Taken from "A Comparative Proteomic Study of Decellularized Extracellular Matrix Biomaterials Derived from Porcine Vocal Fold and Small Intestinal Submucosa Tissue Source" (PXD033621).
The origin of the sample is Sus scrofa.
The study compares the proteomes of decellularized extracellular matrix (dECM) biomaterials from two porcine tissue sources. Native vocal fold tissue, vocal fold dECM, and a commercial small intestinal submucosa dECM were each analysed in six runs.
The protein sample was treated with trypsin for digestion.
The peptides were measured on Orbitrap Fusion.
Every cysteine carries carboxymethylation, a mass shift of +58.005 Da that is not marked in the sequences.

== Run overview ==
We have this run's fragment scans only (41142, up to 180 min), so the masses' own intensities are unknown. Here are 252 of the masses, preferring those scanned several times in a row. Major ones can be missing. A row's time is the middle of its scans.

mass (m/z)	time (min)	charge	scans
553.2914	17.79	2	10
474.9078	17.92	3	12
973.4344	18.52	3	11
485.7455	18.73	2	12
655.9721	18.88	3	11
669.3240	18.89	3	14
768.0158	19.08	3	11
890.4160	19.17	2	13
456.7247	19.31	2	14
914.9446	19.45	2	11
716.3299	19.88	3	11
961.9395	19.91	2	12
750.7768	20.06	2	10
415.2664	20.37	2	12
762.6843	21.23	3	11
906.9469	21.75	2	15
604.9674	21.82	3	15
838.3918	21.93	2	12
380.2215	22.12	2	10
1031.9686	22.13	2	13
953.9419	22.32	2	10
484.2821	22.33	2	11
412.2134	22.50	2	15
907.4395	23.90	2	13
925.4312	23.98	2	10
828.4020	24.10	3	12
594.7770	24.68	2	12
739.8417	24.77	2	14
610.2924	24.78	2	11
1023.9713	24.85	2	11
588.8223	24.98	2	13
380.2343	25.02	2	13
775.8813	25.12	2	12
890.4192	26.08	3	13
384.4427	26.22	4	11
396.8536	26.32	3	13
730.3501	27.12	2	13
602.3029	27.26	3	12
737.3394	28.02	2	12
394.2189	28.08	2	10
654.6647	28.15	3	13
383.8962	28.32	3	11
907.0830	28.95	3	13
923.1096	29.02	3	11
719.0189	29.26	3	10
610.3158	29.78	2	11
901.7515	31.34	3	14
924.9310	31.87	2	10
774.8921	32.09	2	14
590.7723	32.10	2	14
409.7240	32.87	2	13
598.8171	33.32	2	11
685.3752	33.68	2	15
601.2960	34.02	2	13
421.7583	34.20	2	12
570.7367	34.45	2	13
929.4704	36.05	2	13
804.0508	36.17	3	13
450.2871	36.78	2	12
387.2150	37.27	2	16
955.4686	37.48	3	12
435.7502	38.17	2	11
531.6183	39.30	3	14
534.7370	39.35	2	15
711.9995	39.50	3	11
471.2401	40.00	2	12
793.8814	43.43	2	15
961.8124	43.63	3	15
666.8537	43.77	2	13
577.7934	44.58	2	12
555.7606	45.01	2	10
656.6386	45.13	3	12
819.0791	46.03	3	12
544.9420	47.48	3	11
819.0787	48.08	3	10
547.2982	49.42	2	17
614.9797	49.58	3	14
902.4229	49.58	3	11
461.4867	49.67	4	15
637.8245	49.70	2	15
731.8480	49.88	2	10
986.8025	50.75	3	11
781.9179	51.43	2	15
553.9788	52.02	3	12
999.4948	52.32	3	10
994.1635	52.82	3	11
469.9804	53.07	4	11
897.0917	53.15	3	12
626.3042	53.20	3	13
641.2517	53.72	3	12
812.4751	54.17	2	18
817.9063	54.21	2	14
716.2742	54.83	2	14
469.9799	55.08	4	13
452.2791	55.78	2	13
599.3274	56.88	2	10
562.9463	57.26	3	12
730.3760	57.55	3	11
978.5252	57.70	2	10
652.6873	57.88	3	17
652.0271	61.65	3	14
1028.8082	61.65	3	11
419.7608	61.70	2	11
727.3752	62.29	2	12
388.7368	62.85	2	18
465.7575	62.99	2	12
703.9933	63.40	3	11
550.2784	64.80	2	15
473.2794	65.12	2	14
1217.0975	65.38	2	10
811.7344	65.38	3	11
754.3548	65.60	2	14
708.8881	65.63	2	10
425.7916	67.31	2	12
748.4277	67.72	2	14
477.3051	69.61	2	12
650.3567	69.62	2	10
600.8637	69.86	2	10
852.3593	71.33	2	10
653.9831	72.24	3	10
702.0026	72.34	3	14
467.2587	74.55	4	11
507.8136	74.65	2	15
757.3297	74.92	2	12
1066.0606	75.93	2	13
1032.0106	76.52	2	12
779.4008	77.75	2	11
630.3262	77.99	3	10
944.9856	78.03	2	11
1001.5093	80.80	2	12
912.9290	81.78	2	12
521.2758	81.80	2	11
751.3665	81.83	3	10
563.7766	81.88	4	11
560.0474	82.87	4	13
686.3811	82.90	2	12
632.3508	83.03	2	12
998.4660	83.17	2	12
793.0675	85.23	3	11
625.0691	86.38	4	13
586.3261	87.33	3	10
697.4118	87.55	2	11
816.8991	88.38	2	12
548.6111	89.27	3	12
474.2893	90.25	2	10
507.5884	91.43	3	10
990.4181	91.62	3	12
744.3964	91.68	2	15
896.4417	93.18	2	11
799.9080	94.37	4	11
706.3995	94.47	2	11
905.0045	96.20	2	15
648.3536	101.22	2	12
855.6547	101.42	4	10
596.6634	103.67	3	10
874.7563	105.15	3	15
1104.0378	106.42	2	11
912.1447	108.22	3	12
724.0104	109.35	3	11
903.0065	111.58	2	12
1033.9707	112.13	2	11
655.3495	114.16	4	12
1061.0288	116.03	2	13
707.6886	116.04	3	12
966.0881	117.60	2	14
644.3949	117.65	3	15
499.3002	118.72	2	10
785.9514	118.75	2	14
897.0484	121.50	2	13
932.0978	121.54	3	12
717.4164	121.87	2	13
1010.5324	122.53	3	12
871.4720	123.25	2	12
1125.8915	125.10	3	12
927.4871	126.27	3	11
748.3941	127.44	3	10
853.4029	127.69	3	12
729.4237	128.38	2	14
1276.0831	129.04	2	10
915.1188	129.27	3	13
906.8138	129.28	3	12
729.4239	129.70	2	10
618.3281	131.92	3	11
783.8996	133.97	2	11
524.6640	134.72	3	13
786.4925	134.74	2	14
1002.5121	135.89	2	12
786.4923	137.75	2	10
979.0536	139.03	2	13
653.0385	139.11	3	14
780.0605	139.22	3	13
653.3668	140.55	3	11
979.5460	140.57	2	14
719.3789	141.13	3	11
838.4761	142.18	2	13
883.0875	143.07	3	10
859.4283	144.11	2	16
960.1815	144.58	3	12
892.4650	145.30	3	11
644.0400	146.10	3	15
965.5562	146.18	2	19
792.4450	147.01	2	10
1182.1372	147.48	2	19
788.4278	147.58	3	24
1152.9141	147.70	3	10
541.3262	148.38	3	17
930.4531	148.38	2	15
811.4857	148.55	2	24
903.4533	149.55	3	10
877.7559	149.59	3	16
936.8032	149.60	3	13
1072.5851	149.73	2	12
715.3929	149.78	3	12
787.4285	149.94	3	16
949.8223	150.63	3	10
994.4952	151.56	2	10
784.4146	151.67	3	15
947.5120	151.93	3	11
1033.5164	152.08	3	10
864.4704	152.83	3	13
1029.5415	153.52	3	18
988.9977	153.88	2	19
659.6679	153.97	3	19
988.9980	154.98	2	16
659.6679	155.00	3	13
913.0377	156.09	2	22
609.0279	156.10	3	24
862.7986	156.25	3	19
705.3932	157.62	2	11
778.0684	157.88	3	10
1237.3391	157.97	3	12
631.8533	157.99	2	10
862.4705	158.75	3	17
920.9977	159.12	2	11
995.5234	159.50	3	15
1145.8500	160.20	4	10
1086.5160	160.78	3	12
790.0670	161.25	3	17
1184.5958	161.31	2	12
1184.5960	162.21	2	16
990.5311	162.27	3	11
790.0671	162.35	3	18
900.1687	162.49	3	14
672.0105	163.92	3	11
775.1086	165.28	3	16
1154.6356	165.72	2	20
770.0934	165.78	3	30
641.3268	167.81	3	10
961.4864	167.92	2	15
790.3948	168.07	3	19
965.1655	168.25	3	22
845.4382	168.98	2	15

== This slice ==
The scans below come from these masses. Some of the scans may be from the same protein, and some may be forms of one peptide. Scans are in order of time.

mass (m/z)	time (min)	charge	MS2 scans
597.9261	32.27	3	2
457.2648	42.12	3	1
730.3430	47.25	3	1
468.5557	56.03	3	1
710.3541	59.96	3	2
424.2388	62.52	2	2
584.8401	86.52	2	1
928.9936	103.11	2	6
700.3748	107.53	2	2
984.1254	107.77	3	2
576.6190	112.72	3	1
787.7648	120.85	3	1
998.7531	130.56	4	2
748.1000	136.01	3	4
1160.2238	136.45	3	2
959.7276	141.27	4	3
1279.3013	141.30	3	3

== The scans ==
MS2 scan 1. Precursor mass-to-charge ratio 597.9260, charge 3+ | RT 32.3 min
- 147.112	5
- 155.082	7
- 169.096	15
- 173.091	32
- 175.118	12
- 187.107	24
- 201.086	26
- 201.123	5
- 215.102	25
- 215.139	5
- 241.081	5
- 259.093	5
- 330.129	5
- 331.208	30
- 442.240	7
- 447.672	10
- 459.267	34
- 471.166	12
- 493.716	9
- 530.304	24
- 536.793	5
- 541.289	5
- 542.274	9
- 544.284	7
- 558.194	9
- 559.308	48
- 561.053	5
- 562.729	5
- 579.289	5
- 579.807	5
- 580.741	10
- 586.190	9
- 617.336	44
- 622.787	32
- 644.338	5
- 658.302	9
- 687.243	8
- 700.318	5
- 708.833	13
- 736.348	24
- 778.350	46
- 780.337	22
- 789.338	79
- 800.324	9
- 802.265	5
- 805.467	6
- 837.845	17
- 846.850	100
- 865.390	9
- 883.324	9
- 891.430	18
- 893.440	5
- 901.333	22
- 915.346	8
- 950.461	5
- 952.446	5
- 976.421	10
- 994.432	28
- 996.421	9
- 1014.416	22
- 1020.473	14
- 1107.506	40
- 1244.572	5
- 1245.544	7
Top candidate: VDCTAHSELCSAQGVR (confidence 0.99)
Protein: Thioredoxin domain-containing protein 5 (A0A8D1RMH6)
Peak identities: 175.118 y1; 331.208 y3; 459.267 y4; 530.304 y5; 617.336 y6; 778.350 y7; 891.430 y8; 1020.473 y9; 1107.506 y10; 1244.572 y11; 622.787 y11++; 658.302 y12++; 708.833 y13++; 789.338 y14++; 846.850 y15++; 215.102 b2; 901.333 b8; 1014.416 b9; 442.240 y4-NH3; 700.318 y13-NH3++; 780.337 y14-H2O++; 837.845 y15-H2O++; 883.324 b8-H2O; 800.324 b15-H2O++; 187.107 a2; 155.082 int(TA-H2O); 173.091 int(TA); 471.166 int(CTAH)

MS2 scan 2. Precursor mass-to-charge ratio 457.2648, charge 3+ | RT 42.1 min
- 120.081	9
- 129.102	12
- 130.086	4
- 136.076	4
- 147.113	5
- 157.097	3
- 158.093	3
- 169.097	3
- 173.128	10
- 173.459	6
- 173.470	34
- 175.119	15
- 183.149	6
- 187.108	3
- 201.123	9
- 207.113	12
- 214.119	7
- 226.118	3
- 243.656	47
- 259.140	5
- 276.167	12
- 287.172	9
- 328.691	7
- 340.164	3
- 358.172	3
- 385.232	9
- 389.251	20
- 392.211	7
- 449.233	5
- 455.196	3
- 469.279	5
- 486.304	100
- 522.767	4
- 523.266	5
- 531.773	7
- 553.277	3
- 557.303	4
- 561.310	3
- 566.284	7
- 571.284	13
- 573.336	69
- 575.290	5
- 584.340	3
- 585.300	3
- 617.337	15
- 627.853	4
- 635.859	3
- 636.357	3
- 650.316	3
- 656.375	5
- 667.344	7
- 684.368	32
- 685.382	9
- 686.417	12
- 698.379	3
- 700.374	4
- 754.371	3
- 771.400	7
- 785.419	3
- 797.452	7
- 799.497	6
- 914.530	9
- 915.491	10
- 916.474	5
Top candidate: VNNKDLLSPITR (confidence 0.99)
Protein: IgG heavy chain (IGHG, L8B0V2)
Peak identities: 175.119 y1; 276.167 y2; 389.251 y3; 486.304 y4; 243.656 y4++; 573.336 y5; 287.172 y5++; 686.417 y6; 799.497 y7; 914.530 y8; 635.859 y11++; 214.119 b2; 571.284 b5; 684.368 b6; 797.452 b7; 158.093 y1-NH3; 259.140 y2-NH3; 469.279 y4-NH3; 553.277 b5-H2O; 667.344 b6-NH3; 656.375 a6; 173.128 int(LS-CO); 201.123 int(LS); 358.172 int(NKD); 636.357 y11++ iso1

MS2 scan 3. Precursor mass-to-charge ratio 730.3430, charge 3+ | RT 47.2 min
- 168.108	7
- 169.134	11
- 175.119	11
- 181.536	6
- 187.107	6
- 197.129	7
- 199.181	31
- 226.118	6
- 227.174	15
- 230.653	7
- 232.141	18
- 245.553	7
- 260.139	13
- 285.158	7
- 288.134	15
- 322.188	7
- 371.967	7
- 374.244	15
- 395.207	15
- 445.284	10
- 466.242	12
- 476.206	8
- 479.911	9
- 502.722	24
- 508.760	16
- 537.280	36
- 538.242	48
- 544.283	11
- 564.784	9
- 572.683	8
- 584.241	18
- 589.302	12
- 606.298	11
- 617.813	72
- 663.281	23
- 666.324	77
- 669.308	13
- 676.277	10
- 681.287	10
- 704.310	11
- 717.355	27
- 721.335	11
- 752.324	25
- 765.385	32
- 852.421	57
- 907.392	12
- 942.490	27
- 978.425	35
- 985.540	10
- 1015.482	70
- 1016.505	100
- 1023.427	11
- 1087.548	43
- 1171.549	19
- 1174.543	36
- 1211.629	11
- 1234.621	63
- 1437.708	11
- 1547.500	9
Top candidate: APESTHEPEPVYSVEAAGYR (confidence 0.99)
Protein: Src substrate cortactin (A0A4X1SH06)
Peak identities: 175.119 y1; 395.207 y3; 466.242 y4; 537.280 y5; 666.324 y6; 765.385 y7; 852.421 y8; 1015.482 y9; 1211.629 y11; 606.298 y11++; 1437.708 y13; 752.324 b7; 978.425 b9; 538.242 b10++; 1174.543 b11; 669.308 b12++; 681.287 int(PESTHE)

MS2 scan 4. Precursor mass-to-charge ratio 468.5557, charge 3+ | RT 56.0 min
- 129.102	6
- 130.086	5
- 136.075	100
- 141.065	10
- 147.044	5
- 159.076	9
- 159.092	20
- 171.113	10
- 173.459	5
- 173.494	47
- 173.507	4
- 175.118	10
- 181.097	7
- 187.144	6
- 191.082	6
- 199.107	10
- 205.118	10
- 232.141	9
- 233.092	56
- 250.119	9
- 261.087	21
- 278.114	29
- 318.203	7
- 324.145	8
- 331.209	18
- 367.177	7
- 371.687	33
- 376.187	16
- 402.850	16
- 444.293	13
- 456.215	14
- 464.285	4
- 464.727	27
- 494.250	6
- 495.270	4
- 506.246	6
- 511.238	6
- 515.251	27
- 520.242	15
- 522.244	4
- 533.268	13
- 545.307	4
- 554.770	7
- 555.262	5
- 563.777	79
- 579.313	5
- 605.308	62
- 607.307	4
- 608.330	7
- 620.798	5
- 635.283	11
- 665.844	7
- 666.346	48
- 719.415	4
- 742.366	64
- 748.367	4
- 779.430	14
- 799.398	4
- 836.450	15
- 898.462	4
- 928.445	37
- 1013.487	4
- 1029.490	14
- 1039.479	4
Top candidate: YNPTWHCIVGR (confidence 0.99)
Protein: Dynein light chain (DYNLL2, A0A4X1SKB8)
Peak identities: 175.118 y1; 232.141 y2; 331.209 y3; 444.293 y4; 605.308 y5; 742.366 y6; 371.687 y6++; 928.445 y7; 464.727 y7++; 1029.490 y8; 515.251 y8++; 563.777 y9++; 376.187 y9+++; 620.798 y10++; 278.114 b2; 456.215 y7-NH3++; 506.246 y8-H2O++; 554.770 y9-H2O++; 555.262 y9-NH3++; 261.087 b2-NH3; 250.119 a2; 171.113 int(PT-CO); 181.097 int(PT-H2O); 199.107 int(PT); 324.145 int(WH); 522.244 int(PTWH); 136.075 immonium Y; 159.092 immonium W

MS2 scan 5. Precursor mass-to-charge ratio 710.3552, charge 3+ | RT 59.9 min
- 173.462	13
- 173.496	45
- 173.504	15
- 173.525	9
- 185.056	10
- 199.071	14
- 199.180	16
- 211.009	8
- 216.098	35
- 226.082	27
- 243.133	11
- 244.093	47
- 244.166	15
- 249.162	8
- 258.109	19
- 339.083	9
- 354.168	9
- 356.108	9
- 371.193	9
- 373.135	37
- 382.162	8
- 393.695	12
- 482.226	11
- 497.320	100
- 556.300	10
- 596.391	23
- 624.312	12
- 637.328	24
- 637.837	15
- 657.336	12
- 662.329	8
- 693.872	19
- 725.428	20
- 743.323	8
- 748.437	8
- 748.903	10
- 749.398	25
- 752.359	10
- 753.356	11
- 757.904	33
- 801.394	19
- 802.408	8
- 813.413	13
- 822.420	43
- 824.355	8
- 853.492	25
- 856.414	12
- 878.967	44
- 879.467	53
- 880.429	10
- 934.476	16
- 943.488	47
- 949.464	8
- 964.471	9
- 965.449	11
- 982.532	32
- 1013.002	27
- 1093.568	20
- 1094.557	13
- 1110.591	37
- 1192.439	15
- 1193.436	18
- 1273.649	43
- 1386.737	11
Top candidate: NEELEQLYQEQEVPRPK (confidence 0.99)
Protein: Pyridoxine-5'-phosphate oxidase (PNPO, A0A4X1UJ47)
Peak identities: 244.166 y2; 497.320 y4; 249.162 y4++; 596.391 y5; 725.428 y6; 853.492 y7; 982.532 y8; 1110.591 y9; 1273.649 y10; 637.328 y10++; 1386.737 y11; 693.872 y11++; 757.904 y12++; 822.420 y13++; 878.967 y14++; 943.488 y15++; 244.093 b2; 373.135 b3; 743.323 b6; 856.414 b7; 1093.568 y9-NH3; 748.903 y12-H2O++; 749.398 y12-NH3++; 813.413 y13-H2O++; 934.476 y15-H2O++; 226.082 b2-H2O; 356.108 b3-NH3; 216.098 a2; 243.133 int(EL); 258.109 int(EQ); 371.193 int(LEQ); 879.467 y14++ iso1

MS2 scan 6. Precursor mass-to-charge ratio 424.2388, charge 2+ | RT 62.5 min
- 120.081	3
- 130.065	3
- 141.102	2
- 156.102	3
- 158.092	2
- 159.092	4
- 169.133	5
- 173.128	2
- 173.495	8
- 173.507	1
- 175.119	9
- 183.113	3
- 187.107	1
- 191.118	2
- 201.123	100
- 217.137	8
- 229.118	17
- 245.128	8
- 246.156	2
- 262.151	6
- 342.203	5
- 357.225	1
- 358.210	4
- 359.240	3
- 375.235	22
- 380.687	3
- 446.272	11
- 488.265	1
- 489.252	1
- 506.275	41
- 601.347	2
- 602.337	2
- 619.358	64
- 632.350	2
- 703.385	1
Top candidate: DILMISR (confidence 0.99)
Protein: IgG heavy chain (IGHG, L8B0V2)
Peak identities: 175.119 y1; 262.151 y2; 375.235 y3; 506.275 y4; 619.358 y5; 229.118 b2; 342.203 b3; 158.092 y1-NH3; 357.225 y3-H2O; 358.210 y3-NH3; 488.265 y4-H2O; 489.252 y4-NH3; 601.347 y5-H2O; 602.337 y5-NH3; 201.123 a2

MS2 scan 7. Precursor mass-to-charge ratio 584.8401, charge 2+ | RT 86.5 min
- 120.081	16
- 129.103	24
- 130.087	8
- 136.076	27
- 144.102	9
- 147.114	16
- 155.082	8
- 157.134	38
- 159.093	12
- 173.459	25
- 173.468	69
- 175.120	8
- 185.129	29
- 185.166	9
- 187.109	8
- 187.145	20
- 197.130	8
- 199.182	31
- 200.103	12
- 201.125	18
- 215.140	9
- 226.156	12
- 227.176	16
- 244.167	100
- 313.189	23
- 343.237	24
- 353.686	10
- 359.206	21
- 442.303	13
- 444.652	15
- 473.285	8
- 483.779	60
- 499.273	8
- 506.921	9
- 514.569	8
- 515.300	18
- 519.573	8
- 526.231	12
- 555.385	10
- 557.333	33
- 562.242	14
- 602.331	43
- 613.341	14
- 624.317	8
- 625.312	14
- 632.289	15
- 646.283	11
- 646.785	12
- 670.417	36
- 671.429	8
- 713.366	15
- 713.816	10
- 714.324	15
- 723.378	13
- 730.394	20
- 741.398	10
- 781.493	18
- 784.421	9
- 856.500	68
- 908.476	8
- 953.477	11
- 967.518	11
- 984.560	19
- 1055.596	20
Top candidate: IAQWLDVVPK (confidence 0.99)
Protein: Alpha-2-macroglobulin like 1 (A2ML1, A0A4X1TXL2)
Peak identities: 147.114 y1; 244.167 y2; 343.237 y3; 442.303 y4; 557.333 y5; 670.417 y6; 856.500 y7; 984.560 y8; 1055.596 y9; 185.129 b2; 313.189 b3; 499.273 b4; 129.103 y1-H2O; 130.087 y1-NH3; 226.156 y2-H2O; 483.779 y8-H2O++; 157.134 a2; 197.130 int(VP); 200.103 int(AQ); 159.093 immonium W

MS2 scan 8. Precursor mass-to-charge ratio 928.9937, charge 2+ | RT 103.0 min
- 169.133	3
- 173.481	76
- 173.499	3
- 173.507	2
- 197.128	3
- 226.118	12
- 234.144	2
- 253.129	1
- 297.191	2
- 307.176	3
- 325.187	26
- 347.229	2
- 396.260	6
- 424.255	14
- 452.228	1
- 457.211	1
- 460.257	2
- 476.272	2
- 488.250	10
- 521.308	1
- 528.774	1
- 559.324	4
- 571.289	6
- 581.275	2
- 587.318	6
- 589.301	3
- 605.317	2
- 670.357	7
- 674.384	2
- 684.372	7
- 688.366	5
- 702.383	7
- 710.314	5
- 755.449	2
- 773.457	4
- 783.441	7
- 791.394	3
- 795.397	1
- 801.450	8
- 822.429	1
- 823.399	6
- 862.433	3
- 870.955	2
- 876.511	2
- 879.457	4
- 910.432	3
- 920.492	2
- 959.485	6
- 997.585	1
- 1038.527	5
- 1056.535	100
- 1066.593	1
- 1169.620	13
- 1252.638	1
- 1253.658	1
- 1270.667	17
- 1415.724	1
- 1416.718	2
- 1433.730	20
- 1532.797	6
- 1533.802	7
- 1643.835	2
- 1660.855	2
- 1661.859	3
Top candidate: VPQVYTLPPAWEELSK (confidence 0.99)
Protein: IgG heavy chain (IGHG, L8B0V2)
Peak identities: 234.144 y2; 347.229 y3; 476.272 y4; 605.317 y5; 791.394 y6; 862.433 y7; 959.485 y8; 1056.535 y9; 528.774 y9++; 1169.620 y10; 1270.667 y11; 1433.730 y12; 1532.797 y13; 1660.855 y14; 879.457 y15++; 197.128 b2; 325.187 b3; 424.255 b4; 587.318 b5; 688.366 b6; 801.450 b7; 1066.593 b10; 1038.527 y9-H2O; 1415.724 y12-H2O; 1643.835 y14-NH3; 307.176 b3-H2O; 670.357 b6-H2O; 783.441 b7-H2O; 169.133 a2; 297.191 a3; 396.260 a4; 559.324 a5; 773.457 a7; 226.118 int(PQ); 452.228 int(PPAW); 488.250 int(PQVY); 581.275 int(PPAWE); 589.301 int(PQVYT); 702.383 int(PQVYTL); 710.314 int(PPAWEE); 1416.718 y12-H2O iso1; 1533.802 y13 iso1; 1661.859 y14 iso1

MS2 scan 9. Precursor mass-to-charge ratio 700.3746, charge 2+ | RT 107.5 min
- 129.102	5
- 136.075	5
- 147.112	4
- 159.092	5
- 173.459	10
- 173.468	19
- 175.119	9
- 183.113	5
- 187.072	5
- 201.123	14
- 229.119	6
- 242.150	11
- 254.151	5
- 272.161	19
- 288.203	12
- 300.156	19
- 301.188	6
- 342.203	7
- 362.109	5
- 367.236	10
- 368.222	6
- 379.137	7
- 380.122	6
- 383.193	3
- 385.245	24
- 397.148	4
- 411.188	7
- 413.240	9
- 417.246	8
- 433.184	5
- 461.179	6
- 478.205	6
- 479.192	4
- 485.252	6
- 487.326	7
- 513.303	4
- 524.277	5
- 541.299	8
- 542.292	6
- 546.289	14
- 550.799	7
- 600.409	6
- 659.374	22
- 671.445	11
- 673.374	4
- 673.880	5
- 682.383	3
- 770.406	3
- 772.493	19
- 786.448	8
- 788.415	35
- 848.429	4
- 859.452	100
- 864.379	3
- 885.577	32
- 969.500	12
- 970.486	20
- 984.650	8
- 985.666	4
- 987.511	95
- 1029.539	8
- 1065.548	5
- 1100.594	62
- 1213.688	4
Top candidate: no confident match

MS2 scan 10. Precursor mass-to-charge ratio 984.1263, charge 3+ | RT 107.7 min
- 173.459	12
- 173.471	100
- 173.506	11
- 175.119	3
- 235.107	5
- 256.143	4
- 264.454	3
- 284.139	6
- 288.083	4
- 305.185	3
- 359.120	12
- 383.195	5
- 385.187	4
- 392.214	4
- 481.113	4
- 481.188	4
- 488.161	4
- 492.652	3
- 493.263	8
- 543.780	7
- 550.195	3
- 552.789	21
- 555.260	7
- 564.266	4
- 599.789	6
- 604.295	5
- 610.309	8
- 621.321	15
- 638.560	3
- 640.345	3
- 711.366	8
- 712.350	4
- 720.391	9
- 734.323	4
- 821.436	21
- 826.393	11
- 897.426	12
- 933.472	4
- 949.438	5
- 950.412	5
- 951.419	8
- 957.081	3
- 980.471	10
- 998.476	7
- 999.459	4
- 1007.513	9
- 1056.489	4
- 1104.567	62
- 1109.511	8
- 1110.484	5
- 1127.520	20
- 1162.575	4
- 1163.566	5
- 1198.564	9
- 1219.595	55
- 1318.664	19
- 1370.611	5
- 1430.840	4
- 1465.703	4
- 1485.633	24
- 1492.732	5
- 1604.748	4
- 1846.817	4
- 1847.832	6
Top candidate: APGIDSGLDATEAGDDFVDPWTVQTSSAK (confidence 0.98)
Protein: Tryptophan--tRNA ligase, cytoplasmic (WARS1, A0A4X1TN96)
Peak identities: 305.185 y3; 392.214 y4; 493.263 y5; 621.321 y6; 720.391 y7; 821.436 y8; 1007.513 y9; 1104.567 y10; 552.789 y10++; 1219.595 y11; 610.309 y11++; 1318.664 y12; 711.366 b8; 826.393 b9; 897.426 b10; 998.476 b11; 1127.520 b12; 1198.564 b13; 1370.611 b15; 1485.633 b16; 1846.817 b19; 604.295 y6-NH3; 543.780 y10-H2O++; 980.471 b11-H2O; 1109.511 b12-H2O; 256.143 int(PW-CO); 284.139 int(PW); 288.083 int(GDD); 359.120 int(AGDD); 383.195 int(PGID); 385.187 int(PWT); 1847.832 b19 iso1

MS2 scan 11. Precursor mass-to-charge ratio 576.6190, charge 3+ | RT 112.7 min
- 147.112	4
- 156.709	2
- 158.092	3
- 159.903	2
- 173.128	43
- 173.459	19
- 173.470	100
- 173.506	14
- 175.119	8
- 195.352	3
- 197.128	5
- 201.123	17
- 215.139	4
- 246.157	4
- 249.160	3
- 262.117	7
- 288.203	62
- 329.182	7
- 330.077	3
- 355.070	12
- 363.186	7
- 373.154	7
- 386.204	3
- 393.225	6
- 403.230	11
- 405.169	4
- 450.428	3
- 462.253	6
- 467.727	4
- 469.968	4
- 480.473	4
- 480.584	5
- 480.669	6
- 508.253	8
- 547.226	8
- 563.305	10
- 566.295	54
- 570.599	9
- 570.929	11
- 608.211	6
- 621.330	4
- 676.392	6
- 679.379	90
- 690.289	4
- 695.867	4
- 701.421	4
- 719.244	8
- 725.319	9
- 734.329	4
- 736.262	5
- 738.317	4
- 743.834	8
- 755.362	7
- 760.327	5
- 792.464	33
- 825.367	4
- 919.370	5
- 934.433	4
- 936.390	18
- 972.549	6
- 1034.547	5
Top candidate: TVQGCFNQLLYDIR (confidence 0.99)
Protein: Tetraspanin-1 (A0A8D1JIX7)
Peak identities: 175.119 y1; 288.203 y2; 403.230 y3; 566.295 y4; 679.379 y5; 792.464 y6; 201.123 b2; 329.182 b3; 386.204 b4; 936.390 b8; 158.092 y1-NH3; 755.362 y12-H2O++; 919.370 b8-NH3; 173.128 a2; 262.117 int(FN)

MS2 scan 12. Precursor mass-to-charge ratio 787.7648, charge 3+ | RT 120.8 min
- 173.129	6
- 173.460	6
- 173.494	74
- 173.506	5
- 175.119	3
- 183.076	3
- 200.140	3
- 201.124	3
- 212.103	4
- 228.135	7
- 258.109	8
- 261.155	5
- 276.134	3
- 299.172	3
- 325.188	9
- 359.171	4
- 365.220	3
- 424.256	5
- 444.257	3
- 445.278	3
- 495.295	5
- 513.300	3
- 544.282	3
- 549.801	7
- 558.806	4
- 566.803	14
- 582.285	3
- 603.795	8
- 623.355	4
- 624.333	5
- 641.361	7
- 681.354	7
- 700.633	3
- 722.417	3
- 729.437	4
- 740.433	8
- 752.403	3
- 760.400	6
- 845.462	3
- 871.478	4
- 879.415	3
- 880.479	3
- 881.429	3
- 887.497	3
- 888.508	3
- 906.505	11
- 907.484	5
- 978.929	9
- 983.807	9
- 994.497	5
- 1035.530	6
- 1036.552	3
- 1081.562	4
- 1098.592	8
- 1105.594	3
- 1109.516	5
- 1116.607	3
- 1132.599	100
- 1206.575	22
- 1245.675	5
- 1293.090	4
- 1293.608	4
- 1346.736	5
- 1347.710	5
Top candidate: VQATLQVFQTLPEENYLVLR (confidence 0.99)
Protein: Rho GTPase activating protein 1 (ARHGAP1, A0A287AZG0)
Peak identities: 175.119 y1; 906.505 y7; 1132.599 y9; 566.803 y9++; 1245.675 y10; 1346.736 y11; 228.135 b2; 299.172 b3; 513.300 b5; 641.361 b6; 740.433 b7; 887.497 b8; 1116.607 b10; 495.295 b5-H2O; 624.333 b6-NH3; 722.417 b7-H2O; 1098.592 b10-H2O; 200.140 a2; 276.134 int(FQ); 888.508 b8 iso1

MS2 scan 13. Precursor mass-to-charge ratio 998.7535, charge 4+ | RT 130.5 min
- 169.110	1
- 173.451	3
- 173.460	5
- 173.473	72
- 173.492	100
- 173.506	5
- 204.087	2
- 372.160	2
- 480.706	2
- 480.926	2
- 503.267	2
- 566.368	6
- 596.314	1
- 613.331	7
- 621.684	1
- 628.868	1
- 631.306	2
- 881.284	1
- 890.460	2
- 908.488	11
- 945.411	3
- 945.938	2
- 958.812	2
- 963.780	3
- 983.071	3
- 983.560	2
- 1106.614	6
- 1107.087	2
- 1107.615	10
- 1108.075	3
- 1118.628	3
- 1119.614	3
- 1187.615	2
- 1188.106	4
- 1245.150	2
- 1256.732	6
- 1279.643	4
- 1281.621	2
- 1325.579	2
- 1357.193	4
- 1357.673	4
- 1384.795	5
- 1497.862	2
Top candidate: RVDIEPPTPICPEICSCPAAEVLGAPSVFLFPPKPK (confidence 0.90)
Protein: IgG heavy chain (IGHG, L8B0V2)
Peak identities: 566.368 y5; 1256.732 y11; 628.868 y11++; 1384.795 y13; 1497.862 y14; 983.071 y19++; 1107.087 y21++; 1187.615 y22++; 1357.193 y25++; 958.812 y26+++; 613.331 b5; 908.488 b8; 503.267 b9++; 1118.628 b10; 1279.643 b11; 596.314 b5-NH3; 890.460 b8-H2O; 631.306 b11-H2O++; 372.160 int(PIC)

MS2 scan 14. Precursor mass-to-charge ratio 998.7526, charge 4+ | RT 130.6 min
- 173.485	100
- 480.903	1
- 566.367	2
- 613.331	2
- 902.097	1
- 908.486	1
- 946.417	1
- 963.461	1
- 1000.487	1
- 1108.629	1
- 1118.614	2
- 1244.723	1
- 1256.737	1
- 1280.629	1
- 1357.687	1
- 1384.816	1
Same precursor as scan 13 and at about the same time. Recurring here: that scan's b5, b8, b10, y5, y11 and y13.
Top candidate: RVDIEPPTPICPEICSCPAAEVLGAPSVFLFPPKPK (confidence 0.60); none of these (confidence 0.40)
Protein: IgG heavy chain (IGHG, L8B0V2), if the peptide is right
Peak identities: 566.367 y5; 1256.737 y11; 1384.816 y13; 613.331 b5; 908.486 b8; 1118.614 b10

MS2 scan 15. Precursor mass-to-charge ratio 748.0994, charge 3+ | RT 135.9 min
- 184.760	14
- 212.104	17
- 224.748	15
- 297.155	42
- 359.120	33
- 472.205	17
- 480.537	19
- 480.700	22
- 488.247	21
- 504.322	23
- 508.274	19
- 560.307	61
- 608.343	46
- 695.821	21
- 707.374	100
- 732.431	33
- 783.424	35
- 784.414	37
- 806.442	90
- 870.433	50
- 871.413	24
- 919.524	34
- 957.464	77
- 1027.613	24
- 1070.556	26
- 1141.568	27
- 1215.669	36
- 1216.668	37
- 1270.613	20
Top candidate: LLPNYLVTLPAQLVFPSTQK (confidence 0.90)
Protein: Alpha-2-macroglobulin like 1 (A2ML1, A0A4X1TXL2)
Peak identities: 560.307 y5; 707.374 y6; 806.442 y7; 919.524 y8; 1215.669 y11; 608.343 y11++; 1027.613 b9; 297.155 int(PAQ); 1216.668 y11 iso1

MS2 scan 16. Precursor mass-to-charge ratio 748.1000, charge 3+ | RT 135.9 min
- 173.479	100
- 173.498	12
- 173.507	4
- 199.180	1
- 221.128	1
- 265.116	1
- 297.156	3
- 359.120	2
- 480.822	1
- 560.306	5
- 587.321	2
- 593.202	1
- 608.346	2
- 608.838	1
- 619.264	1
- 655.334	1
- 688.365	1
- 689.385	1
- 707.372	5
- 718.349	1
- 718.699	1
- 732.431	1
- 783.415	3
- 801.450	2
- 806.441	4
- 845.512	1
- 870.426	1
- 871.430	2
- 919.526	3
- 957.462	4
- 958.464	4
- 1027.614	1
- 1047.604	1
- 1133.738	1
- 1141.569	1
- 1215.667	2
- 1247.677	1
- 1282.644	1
Same precursor as scan 15 and at about the same time. Recurring here: that scan's b9, y5, y6, y7, y8, y11 and y11++.
Top candidate: LLPNYLVTLPAQLVFPSTQK (confidence 0.90)
Protein: Alpha-2-macroglobulin like 1 (A2ML1, A0A4X1TXL2)
Peak identities: 560.306 y5; 707.372 y6; 806.441 y7; 919.526 y8; 1047.604 y9; 1215.667 y11; 608.346 y11++; 1027.614 b9; 199.180 a2

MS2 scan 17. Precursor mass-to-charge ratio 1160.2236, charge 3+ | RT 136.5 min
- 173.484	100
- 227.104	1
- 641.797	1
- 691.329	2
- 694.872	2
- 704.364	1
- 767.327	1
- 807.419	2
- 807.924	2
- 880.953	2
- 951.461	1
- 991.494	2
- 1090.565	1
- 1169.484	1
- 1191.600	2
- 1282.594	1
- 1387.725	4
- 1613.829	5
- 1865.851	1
Top candidate: DVSDHNVALGCLVSSYFPEPVTVTWNSGALSR (confidence 0.90)
Protein: IgG heavy chain (IGHG, L8B0V2)
Peak identities: 704.364 y7; 991.494 y9; 1090.565 y10; 1191.600 y11; 1387.725 y13; 1613.829 y15; 807.419 y15++; 880.953 y16++; 767.327 b7; 951.461 b9; 1169.484 b11; 1282.594 b12; 641.797 b12++; 691.329 b13++; 1865.851 b17; 807.924 y15++ iso1

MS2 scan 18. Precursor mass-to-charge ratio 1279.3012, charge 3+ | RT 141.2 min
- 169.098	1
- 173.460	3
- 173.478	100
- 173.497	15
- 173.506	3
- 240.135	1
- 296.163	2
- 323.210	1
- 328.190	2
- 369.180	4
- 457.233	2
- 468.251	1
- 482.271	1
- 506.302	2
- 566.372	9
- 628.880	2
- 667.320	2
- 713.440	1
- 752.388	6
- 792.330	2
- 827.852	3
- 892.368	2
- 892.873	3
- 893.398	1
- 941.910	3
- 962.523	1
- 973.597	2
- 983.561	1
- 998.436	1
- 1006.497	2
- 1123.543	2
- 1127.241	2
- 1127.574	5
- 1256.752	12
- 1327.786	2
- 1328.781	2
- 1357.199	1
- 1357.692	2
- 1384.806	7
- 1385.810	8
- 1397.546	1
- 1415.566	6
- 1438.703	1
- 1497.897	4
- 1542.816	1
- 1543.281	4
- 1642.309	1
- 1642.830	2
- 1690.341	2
Relative to scan 13, the neutral mass is about 156.10 Da lighter. Recurring here: scan 13's y5, y11, y11++, y13 and y25++. Shifted by that mass: that scan's b5 to 457.233 (b4 here), b8 to 752.388 (b7 here), b10 to 962.523 (b9 here), b11 to 1123.543 (b10 here).
Top candidate: VDIEPPTPICPEICSCPAAEVLGAPSVFLFPPKPK (confidence 0.90)
Protein: IgG heavy chain (IGHG, L8B0V2)
Peak identities: 566.372 y5; 713.440 y6; 973.597 y8; 1256.752 y11; 628.880 y11++; 1327.786 y12; 1384.806 y13; 1497.897 y14; 1357.199 y25++; 1690.341 y31++; 328.190 b3; 457.233 b4; 752.388 b7; 962.523 b9; 1123.543 b10; 240.135 int(PAA); 296.163 int(PPT); 323.210 int(PPK); 369.180 int(PAAE); 468.251 int(PAAEV); 506.302 int(PPTPI); 667.320 int(PPTPIC); 1328.781 y12 iso1; 1357.692 y25++ iso1; 1385.810 y13 iso1

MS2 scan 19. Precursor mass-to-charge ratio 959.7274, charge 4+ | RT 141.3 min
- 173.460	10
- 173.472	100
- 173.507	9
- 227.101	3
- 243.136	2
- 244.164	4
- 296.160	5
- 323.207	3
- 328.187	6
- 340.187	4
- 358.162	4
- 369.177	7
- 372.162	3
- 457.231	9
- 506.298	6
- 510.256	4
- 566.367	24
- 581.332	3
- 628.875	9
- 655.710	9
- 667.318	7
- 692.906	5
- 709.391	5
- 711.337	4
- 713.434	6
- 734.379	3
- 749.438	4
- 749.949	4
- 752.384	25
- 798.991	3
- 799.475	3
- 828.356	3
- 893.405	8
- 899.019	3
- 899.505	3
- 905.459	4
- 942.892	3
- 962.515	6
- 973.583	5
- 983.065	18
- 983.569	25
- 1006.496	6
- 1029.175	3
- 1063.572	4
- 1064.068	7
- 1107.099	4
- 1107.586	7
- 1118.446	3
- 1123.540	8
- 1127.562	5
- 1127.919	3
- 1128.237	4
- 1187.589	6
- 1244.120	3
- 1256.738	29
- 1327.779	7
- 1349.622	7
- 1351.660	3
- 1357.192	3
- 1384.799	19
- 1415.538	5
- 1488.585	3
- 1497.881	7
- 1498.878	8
The same neutral mass as scan 18, in a different charge state and at about the same time. The peaks in common include that scan's y6, y8, y11, y11++, y12, y13, y14 and y25++.
Top candidate: VDIEPPTPICPEICSCPAAEVLGAPSVFLFPPKPK (confidence 0.99)
Protein: IgG heavy chain (IGHG, L8B0V2)
Peak identities: 244.164 y2; 566.367 y5; 713.434 y6; 973.583 y8; 1256.738 y11; 628.875 y11++; 1327.779 y12; 1384.799 y13; 692.906 y13++; 1497.881 y14; 749.438 y14++; 798.991 y15++; 899.019 y17++; 983.065 y19++; 655.710 y19+++; 1063.572 y20++; 709.391 y20+++; 1107.099 y21++; 1187.589 y22++; 1244.120 y23++; 1357.192 y25++; 328.187 b3; 457.231 b4; 752.384 b7; 962.515 b9; 1123.540 b10; 1349.622 b12; 734.379 b7-H2O; 227.101 int(EP); 243.136 int(IE); 296.160 int(PPT); 323.207 int(PPK); 340.187 int(IEP); 358.162 int(DIE); 369.177 int(PAAE); 372.162 int(PIC); 506.298 int(PPTPI); 581.332 int(PAAEVL); 711.337 int(PICPEI); 983.569 y19++ iso1; 1064.068 y20++ iso1; 1498.878 y14 iso1

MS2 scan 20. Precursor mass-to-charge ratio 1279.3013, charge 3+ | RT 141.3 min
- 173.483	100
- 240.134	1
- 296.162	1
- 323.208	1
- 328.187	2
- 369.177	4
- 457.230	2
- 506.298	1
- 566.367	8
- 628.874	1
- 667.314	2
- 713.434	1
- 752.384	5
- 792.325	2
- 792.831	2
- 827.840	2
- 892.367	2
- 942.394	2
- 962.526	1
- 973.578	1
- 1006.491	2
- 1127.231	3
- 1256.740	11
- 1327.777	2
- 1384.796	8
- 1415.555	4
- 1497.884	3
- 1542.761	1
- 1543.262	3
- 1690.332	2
Same precursor as scan 18 and at about the same time. Shared peaks include scan 18's y5, y6, y11, y11++, y12, y13, y14 and y31++.
Top candidate: VDIEPPTPICPEICSCPAAEVLGAPSVFLFPPKPK (confidence 0.90)
Protein: IgG heavy chain (IGHG, L8B0V2)
Peak identities: 566.367 y5; 713.434 y6; 1256.740 y11; 628.874 y11++; 1327.777 y12; 1384.796 y13; 1497.884 y14; 1542.761 y28++; 1690.332 y31++; 328.187 b3; 457.230 b4; 752.384 b7; 962.526 b9; 240.134 int(PAA); 296.162 int(PPT); 323.208 int(PPK); 369.177 int(PAAE); 506.298 int(PPTPI); 667.314 int(PPTPIC); 1543.262 y28++ iso1

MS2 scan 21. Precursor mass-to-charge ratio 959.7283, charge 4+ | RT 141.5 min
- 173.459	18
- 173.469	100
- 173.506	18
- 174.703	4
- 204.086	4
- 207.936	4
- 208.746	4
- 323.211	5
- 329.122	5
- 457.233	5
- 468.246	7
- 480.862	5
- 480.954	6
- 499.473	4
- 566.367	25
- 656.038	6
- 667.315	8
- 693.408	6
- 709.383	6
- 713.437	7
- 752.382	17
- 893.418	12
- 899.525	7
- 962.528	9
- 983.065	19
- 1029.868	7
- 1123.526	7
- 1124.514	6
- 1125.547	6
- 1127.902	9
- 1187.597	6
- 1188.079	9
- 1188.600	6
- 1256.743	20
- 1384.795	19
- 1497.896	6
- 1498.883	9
The same neutral mass as scan 20, in a different charge state and at about the same time. Shared peaks include scan 20's b4, b7, b9, y5, y6, y11, y13 and y14.
Top candidate: VDIEPPTPICPEICSCPAAEVLGAPSVFLFPPKPK (confidence 0.90)
Protein: IgG heavy chain (IGHG, L8B0V2)
Peak identities: 566.367 y5; 713.437 y6; 1256.743 y11; 1384.795 y13; 1497.896 y14; 983.065 y19++; 709.383 y20+++; 1187.597 y22++; 457.233 b4; 752.382 b7; 962.528 b9; 1123.526 b10; 323.211 int(PPK); 468.246 int(PAAEV); 667.315 int(PPTPIC)

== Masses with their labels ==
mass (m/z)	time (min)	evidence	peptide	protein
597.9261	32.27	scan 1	VDCTAHSELCSAQGVR	Thioredoxin domain-containing protein 5 (A0A8D1RMH6)
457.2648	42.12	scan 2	VNNKDLLSPITR	IGHG
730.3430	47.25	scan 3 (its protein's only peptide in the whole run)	APESTHEPEPVYSVEAAGYR	Src substrate cortactin (A0A4X1SH06) (rests on one peptide)
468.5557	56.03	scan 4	YNPTWHCIVGR	DYNLL2
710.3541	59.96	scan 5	NEELEQLYQEQEVPRPK	PNPO
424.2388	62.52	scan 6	DILMISR	IGHG
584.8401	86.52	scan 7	IAQWLDVVPK	A2ML1
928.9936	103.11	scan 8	VPQVYTLPPAWEELSK	IGHG
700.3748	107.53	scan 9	not assigned	-
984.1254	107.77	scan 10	APGIDSGLDATEAGDDFVDPWTVQTSSAK	WARS1
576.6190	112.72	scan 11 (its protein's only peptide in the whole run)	TVQGCFNQLLYDIR	Tetraspanin-1 (A0A8D1JIX7) (rests on one peptide)
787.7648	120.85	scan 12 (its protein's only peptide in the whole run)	VQATLQVFQTLPEENYLVLR	ARHGAP1 (rests on one peptide)
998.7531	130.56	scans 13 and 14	RVDIEPPTPICPEICSCPAAEVLGAPSVFLFPPKPK	IGHG
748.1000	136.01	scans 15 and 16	LLPNYLVTLPAQLVFPSTQK	A2ML1
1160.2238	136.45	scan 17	DVSDHNVALGCLVSSYFPEPVTVTWNSGALSR	IGHG
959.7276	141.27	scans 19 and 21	VDIEPPTPICPEICSCPAAEVLGAPSVFLFPPKPK	IGHG
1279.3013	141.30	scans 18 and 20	VDIEPPTPICPEICSCPAAEVLGAPSVFLFPPKPK	IGHG

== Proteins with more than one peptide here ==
- Scans 2, 6, 8, 13, 17, 18, 19, 20 and 21: 6 peptides of IgG heavy chain (IGHG, L8B0V2). These scans cover residues 162-193, 242-284, 352-363 and 374-389 of its 478 residues. Scan 14 may belong here too.
- Scans 7, 15 and 16: 2 peptides of Alpha-2-macroglobulin like 1 (A2ML1, A0A4X1TXL2). These scans cover residues 61-80 and 210-219 of its 1501 residues.